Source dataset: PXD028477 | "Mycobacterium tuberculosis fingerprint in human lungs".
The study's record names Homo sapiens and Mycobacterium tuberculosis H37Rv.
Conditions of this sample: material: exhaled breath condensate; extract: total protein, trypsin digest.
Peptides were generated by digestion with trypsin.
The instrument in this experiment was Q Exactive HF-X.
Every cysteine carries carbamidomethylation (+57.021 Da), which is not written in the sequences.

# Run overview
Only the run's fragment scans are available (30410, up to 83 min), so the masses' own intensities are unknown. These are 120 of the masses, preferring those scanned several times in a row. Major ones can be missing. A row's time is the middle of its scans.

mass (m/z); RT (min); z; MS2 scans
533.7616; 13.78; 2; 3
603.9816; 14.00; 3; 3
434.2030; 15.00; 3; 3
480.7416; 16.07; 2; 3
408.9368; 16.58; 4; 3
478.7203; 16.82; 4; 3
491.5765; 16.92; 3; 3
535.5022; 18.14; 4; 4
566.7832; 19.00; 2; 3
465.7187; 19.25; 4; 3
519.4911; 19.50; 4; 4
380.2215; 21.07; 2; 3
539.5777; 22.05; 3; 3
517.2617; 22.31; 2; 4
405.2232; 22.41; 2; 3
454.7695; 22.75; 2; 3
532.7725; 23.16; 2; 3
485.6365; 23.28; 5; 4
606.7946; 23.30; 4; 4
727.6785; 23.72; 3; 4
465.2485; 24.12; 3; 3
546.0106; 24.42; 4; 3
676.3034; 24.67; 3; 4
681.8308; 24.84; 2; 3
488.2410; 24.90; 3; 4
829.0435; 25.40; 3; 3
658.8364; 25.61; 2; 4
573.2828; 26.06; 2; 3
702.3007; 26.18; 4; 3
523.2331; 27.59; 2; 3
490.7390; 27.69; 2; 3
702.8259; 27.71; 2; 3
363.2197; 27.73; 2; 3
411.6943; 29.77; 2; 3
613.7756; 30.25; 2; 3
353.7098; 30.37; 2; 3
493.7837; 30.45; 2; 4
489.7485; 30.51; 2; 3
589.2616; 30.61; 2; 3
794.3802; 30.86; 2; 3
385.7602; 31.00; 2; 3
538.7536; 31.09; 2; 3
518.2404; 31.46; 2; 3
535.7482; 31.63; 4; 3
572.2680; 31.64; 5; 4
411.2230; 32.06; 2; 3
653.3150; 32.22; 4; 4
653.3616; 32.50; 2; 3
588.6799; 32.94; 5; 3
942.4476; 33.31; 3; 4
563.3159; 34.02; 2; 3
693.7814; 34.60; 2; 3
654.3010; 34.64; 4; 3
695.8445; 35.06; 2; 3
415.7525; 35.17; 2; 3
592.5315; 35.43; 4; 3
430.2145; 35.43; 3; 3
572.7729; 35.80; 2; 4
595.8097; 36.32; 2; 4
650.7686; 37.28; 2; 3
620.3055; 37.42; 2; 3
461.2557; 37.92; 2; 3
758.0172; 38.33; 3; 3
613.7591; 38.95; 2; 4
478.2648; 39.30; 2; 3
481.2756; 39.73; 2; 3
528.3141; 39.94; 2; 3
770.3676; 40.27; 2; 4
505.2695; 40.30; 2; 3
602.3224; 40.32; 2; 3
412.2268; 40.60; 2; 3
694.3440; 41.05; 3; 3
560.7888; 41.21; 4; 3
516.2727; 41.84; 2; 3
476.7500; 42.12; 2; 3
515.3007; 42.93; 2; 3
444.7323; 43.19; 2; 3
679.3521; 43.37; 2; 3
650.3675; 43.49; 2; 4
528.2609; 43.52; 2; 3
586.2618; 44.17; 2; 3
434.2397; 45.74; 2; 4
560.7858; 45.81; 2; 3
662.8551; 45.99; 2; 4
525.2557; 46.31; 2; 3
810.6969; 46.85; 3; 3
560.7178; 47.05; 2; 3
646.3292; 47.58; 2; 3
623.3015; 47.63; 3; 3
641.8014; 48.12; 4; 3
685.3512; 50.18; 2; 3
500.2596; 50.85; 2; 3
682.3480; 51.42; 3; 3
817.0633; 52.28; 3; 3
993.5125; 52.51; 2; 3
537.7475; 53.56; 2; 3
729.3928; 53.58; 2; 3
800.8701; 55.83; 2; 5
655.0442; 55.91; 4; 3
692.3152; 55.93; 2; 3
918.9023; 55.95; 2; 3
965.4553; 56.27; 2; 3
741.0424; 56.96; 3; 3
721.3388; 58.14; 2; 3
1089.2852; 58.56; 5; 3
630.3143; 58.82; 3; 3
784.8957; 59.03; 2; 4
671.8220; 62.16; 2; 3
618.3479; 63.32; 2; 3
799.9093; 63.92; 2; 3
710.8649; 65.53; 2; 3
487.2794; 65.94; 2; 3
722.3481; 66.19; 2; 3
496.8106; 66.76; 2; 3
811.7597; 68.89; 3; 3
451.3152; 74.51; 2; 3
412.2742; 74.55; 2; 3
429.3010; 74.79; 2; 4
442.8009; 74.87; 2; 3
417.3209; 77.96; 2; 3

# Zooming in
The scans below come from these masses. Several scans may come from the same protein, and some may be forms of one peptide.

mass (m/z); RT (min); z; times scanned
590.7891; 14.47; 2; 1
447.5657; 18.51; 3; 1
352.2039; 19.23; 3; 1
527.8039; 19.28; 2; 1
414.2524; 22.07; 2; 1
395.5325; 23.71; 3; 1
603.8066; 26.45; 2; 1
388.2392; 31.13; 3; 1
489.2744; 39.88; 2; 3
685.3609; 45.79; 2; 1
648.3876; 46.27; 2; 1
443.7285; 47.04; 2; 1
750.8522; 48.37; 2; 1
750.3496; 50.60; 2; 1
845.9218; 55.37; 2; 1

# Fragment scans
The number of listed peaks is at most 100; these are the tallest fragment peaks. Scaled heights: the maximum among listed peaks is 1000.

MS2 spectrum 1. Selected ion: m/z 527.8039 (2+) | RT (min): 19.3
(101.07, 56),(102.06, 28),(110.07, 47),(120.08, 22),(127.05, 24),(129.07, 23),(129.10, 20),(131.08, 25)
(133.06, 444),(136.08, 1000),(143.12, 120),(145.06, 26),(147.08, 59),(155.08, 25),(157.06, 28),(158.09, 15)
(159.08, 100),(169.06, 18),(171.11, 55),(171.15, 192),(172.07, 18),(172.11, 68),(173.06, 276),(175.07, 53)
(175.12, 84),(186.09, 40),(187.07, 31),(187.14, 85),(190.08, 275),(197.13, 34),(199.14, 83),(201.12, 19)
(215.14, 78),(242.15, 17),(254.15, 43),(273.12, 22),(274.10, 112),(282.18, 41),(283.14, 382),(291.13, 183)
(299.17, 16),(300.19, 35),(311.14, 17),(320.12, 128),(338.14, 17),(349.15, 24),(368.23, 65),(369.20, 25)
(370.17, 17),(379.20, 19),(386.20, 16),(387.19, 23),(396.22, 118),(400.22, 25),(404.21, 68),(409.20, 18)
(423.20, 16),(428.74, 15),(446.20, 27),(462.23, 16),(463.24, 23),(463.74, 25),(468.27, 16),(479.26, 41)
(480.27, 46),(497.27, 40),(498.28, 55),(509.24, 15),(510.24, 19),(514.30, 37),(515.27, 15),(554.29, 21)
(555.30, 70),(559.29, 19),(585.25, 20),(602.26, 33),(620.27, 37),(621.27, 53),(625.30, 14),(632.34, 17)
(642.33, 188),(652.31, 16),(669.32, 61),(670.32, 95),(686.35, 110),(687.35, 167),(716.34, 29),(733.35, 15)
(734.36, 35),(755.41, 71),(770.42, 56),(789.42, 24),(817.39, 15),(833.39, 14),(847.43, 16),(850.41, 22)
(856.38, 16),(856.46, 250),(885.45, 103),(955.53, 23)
Ranked matches: {"VVTISSVGHR": "99%"}
Protein: SDR family NAD(P)-dependent oxidoreductase (J8J21_10830, A0ABD4PZ30)
Fragment assignments:
110.07  Imm-H
158.09  y(1)-NH3
171.15  a(2)
175.12  y(1)
199.14  b(2)
282.18  b(3)-H2O
300.19  b(3)
369.20  y(3)
428.74  y(8) 2+
468.27  y(4)
555.30  y(5)
625.30  y(6)-NH3
642.33  y(6)
755.41  y(7)
856.46  y(8)
955.53  y(9)

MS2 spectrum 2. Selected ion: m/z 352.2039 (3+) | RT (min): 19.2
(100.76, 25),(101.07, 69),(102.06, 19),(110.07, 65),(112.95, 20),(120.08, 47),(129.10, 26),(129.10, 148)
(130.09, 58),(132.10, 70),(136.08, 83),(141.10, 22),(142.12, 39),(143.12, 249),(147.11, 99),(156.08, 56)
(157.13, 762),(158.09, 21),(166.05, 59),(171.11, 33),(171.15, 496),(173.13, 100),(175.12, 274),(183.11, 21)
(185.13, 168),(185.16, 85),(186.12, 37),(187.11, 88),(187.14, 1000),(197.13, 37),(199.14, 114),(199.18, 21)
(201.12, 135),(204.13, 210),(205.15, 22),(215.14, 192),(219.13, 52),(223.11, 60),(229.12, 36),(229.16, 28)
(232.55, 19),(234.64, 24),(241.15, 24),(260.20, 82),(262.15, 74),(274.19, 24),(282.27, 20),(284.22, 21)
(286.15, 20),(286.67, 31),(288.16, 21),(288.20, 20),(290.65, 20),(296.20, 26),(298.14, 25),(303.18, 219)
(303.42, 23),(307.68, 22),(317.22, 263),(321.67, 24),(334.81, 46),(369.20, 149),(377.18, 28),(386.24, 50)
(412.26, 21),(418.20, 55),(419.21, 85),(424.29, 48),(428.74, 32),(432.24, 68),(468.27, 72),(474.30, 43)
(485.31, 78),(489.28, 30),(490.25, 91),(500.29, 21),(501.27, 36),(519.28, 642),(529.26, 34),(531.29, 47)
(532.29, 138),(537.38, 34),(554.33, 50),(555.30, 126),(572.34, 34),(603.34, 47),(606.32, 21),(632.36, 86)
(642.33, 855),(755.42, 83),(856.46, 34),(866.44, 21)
The same neutral mass as scan 1, in a different charge state and at about the same time. Recurring here: that scan's y(1), y(3), y(4), y(5), y(6), y(7), y(8) and y(8) 2+.
Ranked matches: {"VVTISSVGHR": "99%"}
Protein: SDR family NAD(P)-dependent oxidoreductase (J8J21_10830, A0ABD4PZ30)
Fragment assignments:
110.07  Imm-H
158.09  y(1)-NH3
171.15  a(2)
175.12  y(1)
199.14  b(2)
234.64  y(4) 2+
288.16  int. ISS
321.67  y(6) 2+
369.20  y(3)
428.74  y(8) 2+
468.27  y(4)
555.30  y(5)
642.33  y(6)
755.42  y(7)
856.46  y(8)

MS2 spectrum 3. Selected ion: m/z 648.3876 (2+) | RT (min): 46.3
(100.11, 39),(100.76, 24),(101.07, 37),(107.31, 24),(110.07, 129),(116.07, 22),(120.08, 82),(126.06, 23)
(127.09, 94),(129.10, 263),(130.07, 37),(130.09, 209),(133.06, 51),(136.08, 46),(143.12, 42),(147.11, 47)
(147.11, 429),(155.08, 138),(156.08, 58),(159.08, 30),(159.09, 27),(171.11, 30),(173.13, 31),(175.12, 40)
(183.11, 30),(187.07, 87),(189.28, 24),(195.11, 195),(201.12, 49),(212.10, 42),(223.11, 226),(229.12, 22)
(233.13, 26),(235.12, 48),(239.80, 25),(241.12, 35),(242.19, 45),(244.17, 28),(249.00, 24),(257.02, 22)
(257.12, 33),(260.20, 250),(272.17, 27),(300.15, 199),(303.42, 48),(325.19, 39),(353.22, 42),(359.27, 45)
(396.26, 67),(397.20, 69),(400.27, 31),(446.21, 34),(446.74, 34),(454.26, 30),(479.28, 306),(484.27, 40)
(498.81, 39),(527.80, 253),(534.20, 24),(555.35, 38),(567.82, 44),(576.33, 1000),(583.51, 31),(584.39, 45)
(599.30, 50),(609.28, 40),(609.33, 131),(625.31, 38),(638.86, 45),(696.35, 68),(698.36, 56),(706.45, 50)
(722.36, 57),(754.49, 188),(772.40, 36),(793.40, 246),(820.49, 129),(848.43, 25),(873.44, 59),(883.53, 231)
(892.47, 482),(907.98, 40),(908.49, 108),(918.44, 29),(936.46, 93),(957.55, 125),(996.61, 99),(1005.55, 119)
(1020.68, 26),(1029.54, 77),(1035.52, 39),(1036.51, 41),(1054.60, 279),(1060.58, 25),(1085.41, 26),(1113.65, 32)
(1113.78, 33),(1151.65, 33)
Ranked matches: {"DALIEGLALKPR": "90%"}
Protein: Glutamate--tRNA ligase (gltX, P9WFV9)
Fragment assignments:
159.08  a(2)
175.12  y(1)
187.07  b(2)
272.17  y(2)
300.15  b(3)
400.27  y(3)
498.81  y(9) 2+
555.35  y(10) 2+
584.39  y(5)
599.30  b(6)
754.49  y(7)
883.53  y(8)
996.61  y(9)

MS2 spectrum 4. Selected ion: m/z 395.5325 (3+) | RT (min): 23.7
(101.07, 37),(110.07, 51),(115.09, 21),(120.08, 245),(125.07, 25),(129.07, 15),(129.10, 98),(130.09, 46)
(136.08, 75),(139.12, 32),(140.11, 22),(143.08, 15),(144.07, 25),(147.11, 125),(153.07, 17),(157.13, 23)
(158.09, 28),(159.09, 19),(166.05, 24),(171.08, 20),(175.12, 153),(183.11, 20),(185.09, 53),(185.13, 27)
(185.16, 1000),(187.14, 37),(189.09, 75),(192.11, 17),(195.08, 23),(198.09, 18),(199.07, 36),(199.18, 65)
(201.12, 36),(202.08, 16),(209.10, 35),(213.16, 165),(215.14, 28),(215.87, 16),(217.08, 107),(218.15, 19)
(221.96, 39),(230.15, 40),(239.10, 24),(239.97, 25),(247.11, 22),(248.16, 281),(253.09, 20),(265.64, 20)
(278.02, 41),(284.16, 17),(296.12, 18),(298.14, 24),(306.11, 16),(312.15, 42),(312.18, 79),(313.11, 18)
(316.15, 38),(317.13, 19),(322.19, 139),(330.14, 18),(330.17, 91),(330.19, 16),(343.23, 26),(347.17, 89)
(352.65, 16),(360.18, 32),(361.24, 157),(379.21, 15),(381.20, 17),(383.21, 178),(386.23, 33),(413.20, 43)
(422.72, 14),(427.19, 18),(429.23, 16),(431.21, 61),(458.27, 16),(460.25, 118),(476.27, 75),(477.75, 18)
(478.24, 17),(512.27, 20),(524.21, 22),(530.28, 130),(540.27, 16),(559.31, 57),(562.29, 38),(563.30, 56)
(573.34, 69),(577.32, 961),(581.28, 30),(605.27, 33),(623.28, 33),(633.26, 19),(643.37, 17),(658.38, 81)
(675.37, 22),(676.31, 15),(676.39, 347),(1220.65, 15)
Ranked matches: {"DPQSNLFAHR": "99%"}
Protein: Glutamate--tRNA ligase (gltX, P9WFV9)
Fragment assignments:
101.07  Imm-Q
110.07  Imm-H
120.08  Imm-F
158.09  y(1)-NH3
175.12  y(1)
185.09  a(2)
192.11  y(3) 2+
195.08  b(2)-H2O
265.64  y(4) 2+
312.18  y(2)
322.19  y(5) 2+
379.21  y(6) 2+
383.21  y(3)
422.72  y(7) 2+
477.75  y(8)-H2O 2+
478.24  y(8)-NH3 2+
512.27  y(4)-H2O
524.21  b(5)-H2O
530.28  y(4)
643.37  y(5)

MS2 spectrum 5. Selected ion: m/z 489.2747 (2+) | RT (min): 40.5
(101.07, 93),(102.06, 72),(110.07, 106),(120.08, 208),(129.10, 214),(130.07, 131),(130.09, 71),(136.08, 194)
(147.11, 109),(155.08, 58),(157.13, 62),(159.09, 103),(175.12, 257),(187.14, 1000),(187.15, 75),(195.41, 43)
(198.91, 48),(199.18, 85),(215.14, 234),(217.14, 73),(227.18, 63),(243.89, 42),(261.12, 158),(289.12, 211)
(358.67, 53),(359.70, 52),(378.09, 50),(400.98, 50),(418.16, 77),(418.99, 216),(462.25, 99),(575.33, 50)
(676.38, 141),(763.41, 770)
Ranked matches: {"TLSTLTWR": "99%"}
Protein: Conserved protein (Rv3038c, I6YAZ1)
Fragment assignments:
159.09  Imm-W
175.12  y(1)
187.14  a(2)
215.14  b(2)
462.25  y(3)
575.33  y(4)
676.38  y(5)
763.41  y(6)

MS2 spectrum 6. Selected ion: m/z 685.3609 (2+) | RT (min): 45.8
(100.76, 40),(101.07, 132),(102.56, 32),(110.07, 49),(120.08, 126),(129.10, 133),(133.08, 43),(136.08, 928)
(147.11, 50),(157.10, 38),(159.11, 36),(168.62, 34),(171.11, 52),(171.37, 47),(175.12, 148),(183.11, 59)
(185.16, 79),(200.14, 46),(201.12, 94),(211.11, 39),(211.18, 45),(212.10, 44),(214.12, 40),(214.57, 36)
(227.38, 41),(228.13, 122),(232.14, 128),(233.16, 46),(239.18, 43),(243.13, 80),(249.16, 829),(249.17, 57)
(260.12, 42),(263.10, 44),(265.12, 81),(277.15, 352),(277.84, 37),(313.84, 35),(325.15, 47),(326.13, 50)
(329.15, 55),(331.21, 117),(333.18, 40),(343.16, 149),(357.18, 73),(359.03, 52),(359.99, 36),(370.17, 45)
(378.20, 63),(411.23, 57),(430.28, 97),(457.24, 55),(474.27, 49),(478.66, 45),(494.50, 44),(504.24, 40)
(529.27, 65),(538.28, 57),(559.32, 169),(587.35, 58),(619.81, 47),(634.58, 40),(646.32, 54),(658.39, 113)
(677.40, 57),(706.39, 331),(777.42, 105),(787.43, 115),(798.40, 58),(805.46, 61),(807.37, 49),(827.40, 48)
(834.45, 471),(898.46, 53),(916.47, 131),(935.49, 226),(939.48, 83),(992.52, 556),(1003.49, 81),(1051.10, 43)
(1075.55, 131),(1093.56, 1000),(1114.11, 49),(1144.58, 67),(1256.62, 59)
Ranked matches: {"LYTGTGAFEVVGR": "99%"}
Protein: Protein translocase subunit SecF (secF, P9WGN9)
Fragment assignments:
120.08  Imm-F
129.10  int. VG-CO
136.08  Imm-Y
157.10  int. VG
175.12  y(1)
232.14  y(2)
249.16  a(2)
260.12  int. TGT
265.12  int. YT
277.15  b(2)
331.21  y(3)
378.20  b(3)
430.28  y(4)
538.28  y(11)-H2O 2+
559.32  y(5)
619.81  y(12)-H2O 2+
646.32  b(7)-H2O
706.39  y(6)
777.42  y(7)
834.45  y(8)
935.49  y(9)
992.52  y(10)
1075.55  y(11)-H2O
1093.56  y(11)
1256.62  y(12)
Likely interfering peptide: LNDLEEALQQAK (2+, m/z 686.36): y(1) 147.11, b(2) 228.13, b(3) 343.16, y(4) 474.27, y(5) 587.35, y(6) 658.39, y(7) 787.43, y(8) 916.47, y(10) 1144.58

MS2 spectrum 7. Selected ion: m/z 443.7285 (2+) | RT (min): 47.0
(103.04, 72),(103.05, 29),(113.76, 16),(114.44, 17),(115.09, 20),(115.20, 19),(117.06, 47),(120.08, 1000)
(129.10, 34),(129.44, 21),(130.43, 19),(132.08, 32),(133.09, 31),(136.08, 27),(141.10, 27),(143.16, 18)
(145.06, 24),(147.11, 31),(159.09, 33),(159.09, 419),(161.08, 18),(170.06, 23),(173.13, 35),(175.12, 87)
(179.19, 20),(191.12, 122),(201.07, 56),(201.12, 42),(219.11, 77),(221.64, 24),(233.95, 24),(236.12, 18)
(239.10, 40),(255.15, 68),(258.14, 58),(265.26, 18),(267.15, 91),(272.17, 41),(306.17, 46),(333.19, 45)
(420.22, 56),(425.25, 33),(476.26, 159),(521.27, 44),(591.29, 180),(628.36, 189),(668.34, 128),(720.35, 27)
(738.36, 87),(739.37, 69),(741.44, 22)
Ranked matches: {"FAFTSWK": "99%"}
Protein: Conserved protein (Rv3038c, I6YAZ1)
Fragment assignments:
120.08  Imm-F
129.10  y(1)-H2O
147.11  y(1)
159.09  Imm-W
191.12  a(2)
219.11  b(2)
333.19  y(2)
420.22  y(3)
521.27  y(4)
668.34  y(5)
739.37  y(6)

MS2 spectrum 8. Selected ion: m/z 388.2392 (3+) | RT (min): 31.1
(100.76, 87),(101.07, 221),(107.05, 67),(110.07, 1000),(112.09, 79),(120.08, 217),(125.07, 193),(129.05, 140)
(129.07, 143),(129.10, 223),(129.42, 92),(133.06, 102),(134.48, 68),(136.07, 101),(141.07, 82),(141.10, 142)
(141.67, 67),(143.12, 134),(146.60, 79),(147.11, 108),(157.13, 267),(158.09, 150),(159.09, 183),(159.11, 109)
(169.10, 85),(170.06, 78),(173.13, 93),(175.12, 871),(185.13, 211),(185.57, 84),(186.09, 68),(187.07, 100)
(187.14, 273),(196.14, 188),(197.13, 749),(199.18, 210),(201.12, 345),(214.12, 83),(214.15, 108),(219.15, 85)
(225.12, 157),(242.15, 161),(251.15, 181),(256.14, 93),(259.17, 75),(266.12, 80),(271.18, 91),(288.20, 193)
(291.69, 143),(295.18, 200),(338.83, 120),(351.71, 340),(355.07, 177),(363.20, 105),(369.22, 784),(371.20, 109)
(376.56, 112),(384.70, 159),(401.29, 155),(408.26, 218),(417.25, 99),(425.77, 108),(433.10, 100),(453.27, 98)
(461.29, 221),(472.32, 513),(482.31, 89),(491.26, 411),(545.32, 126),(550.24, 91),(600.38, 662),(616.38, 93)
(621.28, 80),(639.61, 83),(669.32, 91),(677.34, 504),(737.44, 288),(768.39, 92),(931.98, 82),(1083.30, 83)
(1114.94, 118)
Ranked matches: {"QLALHQALIR": "99%"}
Protein: Glutamate--tRNA ligase (gltX, P9WFV9)
Fragment assignments:
101.07  a(1)
110.07  Imm-H
112.09  Imm-R-NH3
157.13  int. LA-CO
158.09  y(1)-NH3
175.12  y(1)
185.13  int. LA
214.15  a(2)
225.12  b(2)-NH3
242.15  b(2)
251.15  int. LH
266.12  int. HQ
271.18  y(2)-NH3
288.20  y(2)
295.18  b(3)-H2O
369.22  y(6) 2+
401.29  y(3)
408.26  b(4)-H2O
417.25  y(7)-NH3 2+
425.77  y(7) 2+
461.29  y(8) 2+
472.32  y(4)
545.32  b(5)-H2O
600.38  y(5)
737.44  y(6)

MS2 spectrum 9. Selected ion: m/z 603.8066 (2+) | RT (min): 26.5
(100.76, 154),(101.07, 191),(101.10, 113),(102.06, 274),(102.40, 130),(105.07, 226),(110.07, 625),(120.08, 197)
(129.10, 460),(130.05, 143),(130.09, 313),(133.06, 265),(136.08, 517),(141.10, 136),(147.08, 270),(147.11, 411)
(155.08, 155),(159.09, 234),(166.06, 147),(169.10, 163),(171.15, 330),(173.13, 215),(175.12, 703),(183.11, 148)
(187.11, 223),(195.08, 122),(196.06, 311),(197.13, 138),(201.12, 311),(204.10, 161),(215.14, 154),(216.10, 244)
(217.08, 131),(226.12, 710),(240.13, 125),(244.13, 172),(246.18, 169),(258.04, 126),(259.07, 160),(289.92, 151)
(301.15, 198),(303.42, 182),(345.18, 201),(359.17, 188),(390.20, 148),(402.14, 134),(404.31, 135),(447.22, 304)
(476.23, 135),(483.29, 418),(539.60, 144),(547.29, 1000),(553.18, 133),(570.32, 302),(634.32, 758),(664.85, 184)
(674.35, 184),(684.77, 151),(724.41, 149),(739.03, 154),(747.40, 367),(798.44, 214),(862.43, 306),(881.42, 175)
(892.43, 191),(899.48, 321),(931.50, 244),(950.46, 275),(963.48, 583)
Ranked matches: {"GSVTDLSPGM(+15.99)VK": "98%"}
Protein: Conserved protein (Rv3038c, I6YAZ1)
Fragment assignments:
129.10  y(1)-H2O
130.09  y(1)-NH3
147.11  y(1)
226.12  b(3)-H2O
244.13  b(3)
246.18  y(2)
345.18  b(4)
483.29  y(5)-CH4SO
547.29  y(5)
570.32  y(6)-CH4SO
634.32  y(6)
747.40  y(7)
798.44  y(8)-CH4SO
862.43  y(8)
899.48  y(9)-CH4SO
963.48  y(9)

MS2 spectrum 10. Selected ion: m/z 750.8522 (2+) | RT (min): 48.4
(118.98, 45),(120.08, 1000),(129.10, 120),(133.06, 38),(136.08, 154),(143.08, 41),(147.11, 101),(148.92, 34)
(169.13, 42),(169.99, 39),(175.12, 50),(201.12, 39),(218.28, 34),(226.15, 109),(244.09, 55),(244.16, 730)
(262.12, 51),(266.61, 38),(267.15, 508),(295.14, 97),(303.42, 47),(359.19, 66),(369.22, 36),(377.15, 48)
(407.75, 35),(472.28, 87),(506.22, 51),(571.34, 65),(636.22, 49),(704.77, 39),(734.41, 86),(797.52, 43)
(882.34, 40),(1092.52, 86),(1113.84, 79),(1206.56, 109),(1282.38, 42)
Ranked matches: {"FFNDDQYVIDPK": "99%"}
Protein: Glutamate--tRNA ligase (gltX, P9WFV9)
Fragment assignments:
120.08  Imm-F
129.10  y(1)-H2O
136.08  Imm-Y
147.11  y(1)
226.15  y(2)-H2O
244.09  int. DQ
244.16  y(2)
262.12  int. FN
267.15  a(2)
295.14  b(2)
359.19  y(3)
377.15  int. FND
472.28  y(4)
506.22  int. DQYV
571.34  y(5)
734.41  y(6)
1092.52  y(9)
1206.56  y(10)

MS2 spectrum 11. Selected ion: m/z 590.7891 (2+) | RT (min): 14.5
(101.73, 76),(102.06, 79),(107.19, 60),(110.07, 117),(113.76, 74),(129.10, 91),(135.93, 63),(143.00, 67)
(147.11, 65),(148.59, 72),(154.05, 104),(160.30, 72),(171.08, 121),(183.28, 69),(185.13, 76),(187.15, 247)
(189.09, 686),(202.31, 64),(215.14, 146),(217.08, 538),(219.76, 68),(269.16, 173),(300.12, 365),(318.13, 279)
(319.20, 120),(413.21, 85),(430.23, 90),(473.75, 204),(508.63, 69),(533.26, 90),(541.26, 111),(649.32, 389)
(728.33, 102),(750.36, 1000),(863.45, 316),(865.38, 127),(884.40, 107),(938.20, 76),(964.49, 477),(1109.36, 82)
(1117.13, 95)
Ranked matches: {"SETLTSDQTAK": "99%"}
Protein: Protein translocase subunit SecF (secF, P9WGN9)
Fragment assignments:
102.06  Imm-E
129.10  y(1)-H2O
147.11  y(1)
187.15  int. TL-CO
189.09  a(2)
215.14  int. TL
217.08  b(2)
300.12  b(3)-H2O
318.13  b(3)
319.20  y(3)
430.23  y(4)-NH3
473.75  y(9)-H2O 2+
649.32  y(6)
750.36  y(7)
863.45  y(8)
964.49  y(9)

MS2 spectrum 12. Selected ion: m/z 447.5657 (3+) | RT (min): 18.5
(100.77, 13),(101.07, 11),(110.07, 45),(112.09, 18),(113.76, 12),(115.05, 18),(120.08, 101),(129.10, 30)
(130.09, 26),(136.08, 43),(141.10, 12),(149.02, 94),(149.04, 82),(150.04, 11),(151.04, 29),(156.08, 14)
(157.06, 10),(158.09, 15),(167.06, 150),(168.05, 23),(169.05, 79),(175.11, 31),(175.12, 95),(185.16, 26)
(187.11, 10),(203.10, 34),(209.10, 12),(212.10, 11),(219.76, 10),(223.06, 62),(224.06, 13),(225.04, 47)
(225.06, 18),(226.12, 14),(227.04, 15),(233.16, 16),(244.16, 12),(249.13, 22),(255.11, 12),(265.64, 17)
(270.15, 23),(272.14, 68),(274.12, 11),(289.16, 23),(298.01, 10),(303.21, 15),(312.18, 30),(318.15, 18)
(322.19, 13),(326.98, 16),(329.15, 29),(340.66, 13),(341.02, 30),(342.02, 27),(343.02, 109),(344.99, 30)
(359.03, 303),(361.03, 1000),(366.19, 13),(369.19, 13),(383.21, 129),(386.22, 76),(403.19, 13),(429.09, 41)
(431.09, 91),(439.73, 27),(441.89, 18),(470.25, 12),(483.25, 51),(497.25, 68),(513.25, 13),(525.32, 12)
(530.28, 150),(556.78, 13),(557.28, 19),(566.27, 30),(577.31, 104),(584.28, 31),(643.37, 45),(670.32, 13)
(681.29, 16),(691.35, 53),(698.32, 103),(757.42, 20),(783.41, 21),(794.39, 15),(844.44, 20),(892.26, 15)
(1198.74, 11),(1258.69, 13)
Against scan 4, the neutral mass is about 156.10 Da heavier. The peaks in common include that scan's y(1), y(2), y(3), y(4), y(4) 2+, y(5) and y(5) 2+.
Ranked matches: {"RDPQSNLFAHR": "99%"}
Protein: Glutamate--tRNA ligase (gltX, P9WFV9)
Fragment assignments:
101.07  Imm-Q
110.07  Imm-H
112.09  Imm-R-NH3
120.08  Imm-F
158.09  y(1)-NH3
175.12  y(1)
249.13  b(4) 2+
255.11  b(2)-NH3
265.64  y(4) 2+
272.14  b(2)
312.18  y(2)
322.19  y(5) 2+
340.66  b(6)-H2O 2+
366.19  y(3)-NH3
369.19  b(3)
383.21  y(3)
441.89  p-NH3 3+
497.25  b(4)
530.28  y(4)
566.27  b(5)-H2O
584.28  b(5)
643.37  y(5)
681.29  b(6)-NH3
698.32  b(6)
757.42  y(6)
794.39  b(7)-NH3
844.44  y(7)

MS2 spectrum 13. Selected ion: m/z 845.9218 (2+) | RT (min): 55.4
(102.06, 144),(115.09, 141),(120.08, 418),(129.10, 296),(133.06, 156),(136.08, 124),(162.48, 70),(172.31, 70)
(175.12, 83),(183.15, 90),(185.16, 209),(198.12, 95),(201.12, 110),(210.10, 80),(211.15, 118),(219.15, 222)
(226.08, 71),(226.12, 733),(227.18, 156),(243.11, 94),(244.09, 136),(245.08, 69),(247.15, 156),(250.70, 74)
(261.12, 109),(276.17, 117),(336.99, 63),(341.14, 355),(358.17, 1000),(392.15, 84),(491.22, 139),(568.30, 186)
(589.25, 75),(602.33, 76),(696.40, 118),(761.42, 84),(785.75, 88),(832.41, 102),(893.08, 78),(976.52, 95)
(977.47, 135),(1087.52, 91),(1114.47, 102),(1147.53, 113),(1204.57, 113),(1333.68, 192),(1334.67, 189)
Ranked matches: none found

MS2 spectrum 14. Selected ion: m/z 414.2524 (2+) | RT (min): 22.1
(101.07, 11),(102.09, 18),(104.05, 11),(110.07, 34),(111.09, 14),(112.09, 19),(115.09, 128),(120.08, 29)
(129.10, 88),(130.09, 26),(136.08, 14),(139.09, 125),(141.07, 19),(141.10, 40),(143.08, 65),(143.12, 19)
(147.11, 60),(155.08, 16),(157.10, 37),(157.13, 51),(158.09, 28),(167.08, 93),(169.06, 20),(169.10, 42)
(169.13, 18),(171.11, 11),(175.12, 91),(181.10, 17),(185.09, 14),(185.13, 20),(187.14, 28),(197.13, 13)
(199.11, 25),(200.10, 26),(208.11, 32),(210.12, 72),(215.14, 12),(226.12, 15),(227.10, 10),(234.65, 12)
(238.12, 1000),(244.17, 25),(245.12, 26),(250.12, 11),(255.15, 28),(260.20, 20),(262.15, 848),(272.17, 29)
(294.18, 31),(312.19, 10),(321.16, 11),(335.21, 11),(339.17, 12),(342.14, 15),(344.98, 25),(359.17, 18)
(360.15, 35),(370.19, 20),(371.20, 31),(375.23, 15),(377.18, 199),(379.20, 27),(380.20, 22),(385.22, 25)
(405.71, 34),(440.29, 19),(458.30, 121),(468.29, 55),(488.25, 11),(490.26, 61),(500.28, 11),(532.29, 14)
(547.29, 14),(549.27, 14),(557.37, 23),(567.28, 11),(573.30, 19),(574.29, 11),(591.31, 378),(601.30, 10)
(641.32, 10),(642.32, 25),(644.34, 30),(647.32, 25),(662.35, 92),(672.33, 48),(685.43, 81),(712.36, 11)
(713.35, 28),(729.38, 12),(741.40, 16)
Ranked matches: {"AAGAVPTLK": "80%"}
Protein: Possible quinone oxidoreductase (NADPH:quinone oxidoreductase) (Zeta-crystallin) (Rv0149, P96826), if the peptide is right
Fragment assignments:
115.09  a(2)
129.10  y(1)-H2O
130.09  y(1)-NH3
143.08  b(2)
147.11  y(1)
200.10  b(3)
260.20  y(2)
440.29  y(4)-H2O
458.30  y(4)
557.37  y(5)
685.43  y(7)

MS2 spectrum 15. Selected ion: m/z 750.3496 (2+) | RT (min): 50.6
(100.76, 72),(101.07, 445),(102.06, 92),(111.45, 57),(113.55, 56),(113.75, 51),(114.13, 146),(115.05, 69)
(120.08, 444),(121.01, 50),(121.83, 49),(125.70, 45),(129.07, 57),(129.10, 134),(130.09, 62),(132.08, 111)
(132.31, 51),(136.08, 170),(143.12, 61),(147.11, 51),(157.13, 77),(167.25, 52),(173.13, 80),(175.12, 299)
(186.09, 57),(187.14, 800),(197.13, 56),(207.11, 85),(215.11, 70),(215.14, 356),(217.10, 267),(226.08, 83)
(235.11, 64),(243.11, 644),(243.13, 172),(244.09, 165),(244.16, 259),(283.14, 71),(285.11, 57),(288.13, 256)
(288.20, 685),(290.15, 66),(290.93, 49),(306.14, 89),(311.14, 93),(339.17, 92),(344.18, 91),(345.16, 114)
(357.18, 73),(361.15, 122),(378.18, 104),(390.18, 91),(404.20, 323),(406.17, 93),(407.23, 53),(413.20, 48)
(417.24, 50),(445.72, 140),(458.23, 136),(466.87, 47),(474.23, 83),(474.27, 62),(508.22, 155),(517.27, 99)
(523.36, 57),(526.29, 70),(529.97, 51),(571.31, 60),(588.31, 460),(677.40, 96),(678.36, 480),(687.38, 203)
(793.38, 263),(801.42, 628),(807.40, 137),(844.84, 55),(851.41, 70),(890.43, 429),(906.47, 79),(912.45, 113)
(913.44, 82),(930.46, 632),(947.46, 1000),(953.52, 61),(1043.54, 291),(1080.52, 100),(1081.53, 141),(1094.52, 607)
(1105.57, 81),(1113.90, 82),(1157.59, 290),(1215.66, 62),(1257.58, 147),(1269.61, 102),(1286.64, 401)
Ranked matches: {"GGQYFGPDGFGEIR": "99%"}
Protein: SDR family NAD(P)-dependent oxidoreductase (J8J21_10830, A0ABD4PZ30)
Fragment assignments:
101.07  Imm-Q
102.06  Imm-E
115.05  b(2)
120.08  Imm-F
136.08  Imm-Y
175.12  y(1)
215.11  a(3)
226.08  b(3)-NH3
243.11  b(3)
288.20  y(2)
378.18  a(4)
406.17  b(4)
417.24  y(3)
445.72  y(8) 2+
474.23  y(9) 2+
474.27  y(4)
678.36  y(6)
793.38  y(7)
890.43  y(8)
947.46  y(9)
1094.52  y(10)
1257.58  y(11)
Likely interfering peptide: TLENLENVANDIR (2+, m/z 750.89): b(2) 215.14, b(3) 344.18, b(4) 458.23, y(4) 517.27, b(5) 571.31, y(5) 588.31, y(6) 687.38, y(7) 801.42, y(8) 930.46, y(9) 1043.54, y(10) 1157.59, y(11) 1286.64

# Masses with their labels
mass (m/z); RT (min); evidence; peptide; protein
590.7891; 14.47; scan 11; SETLTSDQTAK; secF
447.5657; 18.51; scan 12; RDPQSNLFAHR; gltX
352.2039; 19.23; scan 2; VVTISSVGHR; SDR family NAD(P)-dependent oxidoreductase (A0ABD4PZ30)
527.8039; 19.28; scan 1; VVTISSVGHR; SDR family NAD(P)-dependent oxidoreductase (A0ABD4PZ30)
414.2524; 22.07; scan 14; AAGAVPTLK (uncertain); Possible quinone oxidoreductase (NADPH:quinone oxidoreductase) (Zeta-crystallin) (P96826), if the peptide is right
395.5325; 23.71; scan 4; DPQSNLFAHR; gltX
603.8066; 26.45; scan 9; GSVTDLSPGM(+15.99)VK; Conserved protein (I6YAZ1)
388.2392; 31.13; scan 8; QLALHQALIR; gltX
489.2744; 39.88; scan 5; TLSTLTWR; Conserved protein (I6YAZ1)
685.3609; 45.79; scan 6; LYTGTGAFEVVGR; secF
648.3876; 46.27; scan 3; DALIEGLALKPR; gltX
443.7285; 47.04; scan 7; FAFTSWK; Conserved protein (I6YAZ1)
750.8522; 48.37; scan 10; FFNDDQYVIDPK; gltX
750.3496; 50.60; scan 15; GGQYFGPDGFGEIR; SDR family NAD(P)-dependent oxidoreductase (A0ABD4PZ30)
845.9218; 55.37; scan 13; unlabelled; -

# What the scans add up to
- Scans 1, 2 and 15: 2 peptides of SDR family NAD(P)-dependent oxidoreductase (J8J21_10830, A0ABD4PZ30). These scans cover residues 145-154 and 254-267 of its 303 residues.
- Scans 3, 4, 8, 10 and 12: 5 peptides of Glutamate--tRNA ligase (gltX, P9WFV9). These scans cover residues 225-234, 261-271, 385-396 and 434-445 of its 490 residues.
- Scans 5, 7 and 9: 3 peptides of Conserved protein (Rv3038c, I6YAZ1). These scans cover residues 104-115, 193-200 and 291-297 of its 327 residues.
- Scans 6 and 11: 2 peptides of Protein translocase subunit SecF (secF, P9WGN9). These scans cover residues 51-63 and 141-151 of its 442 residues.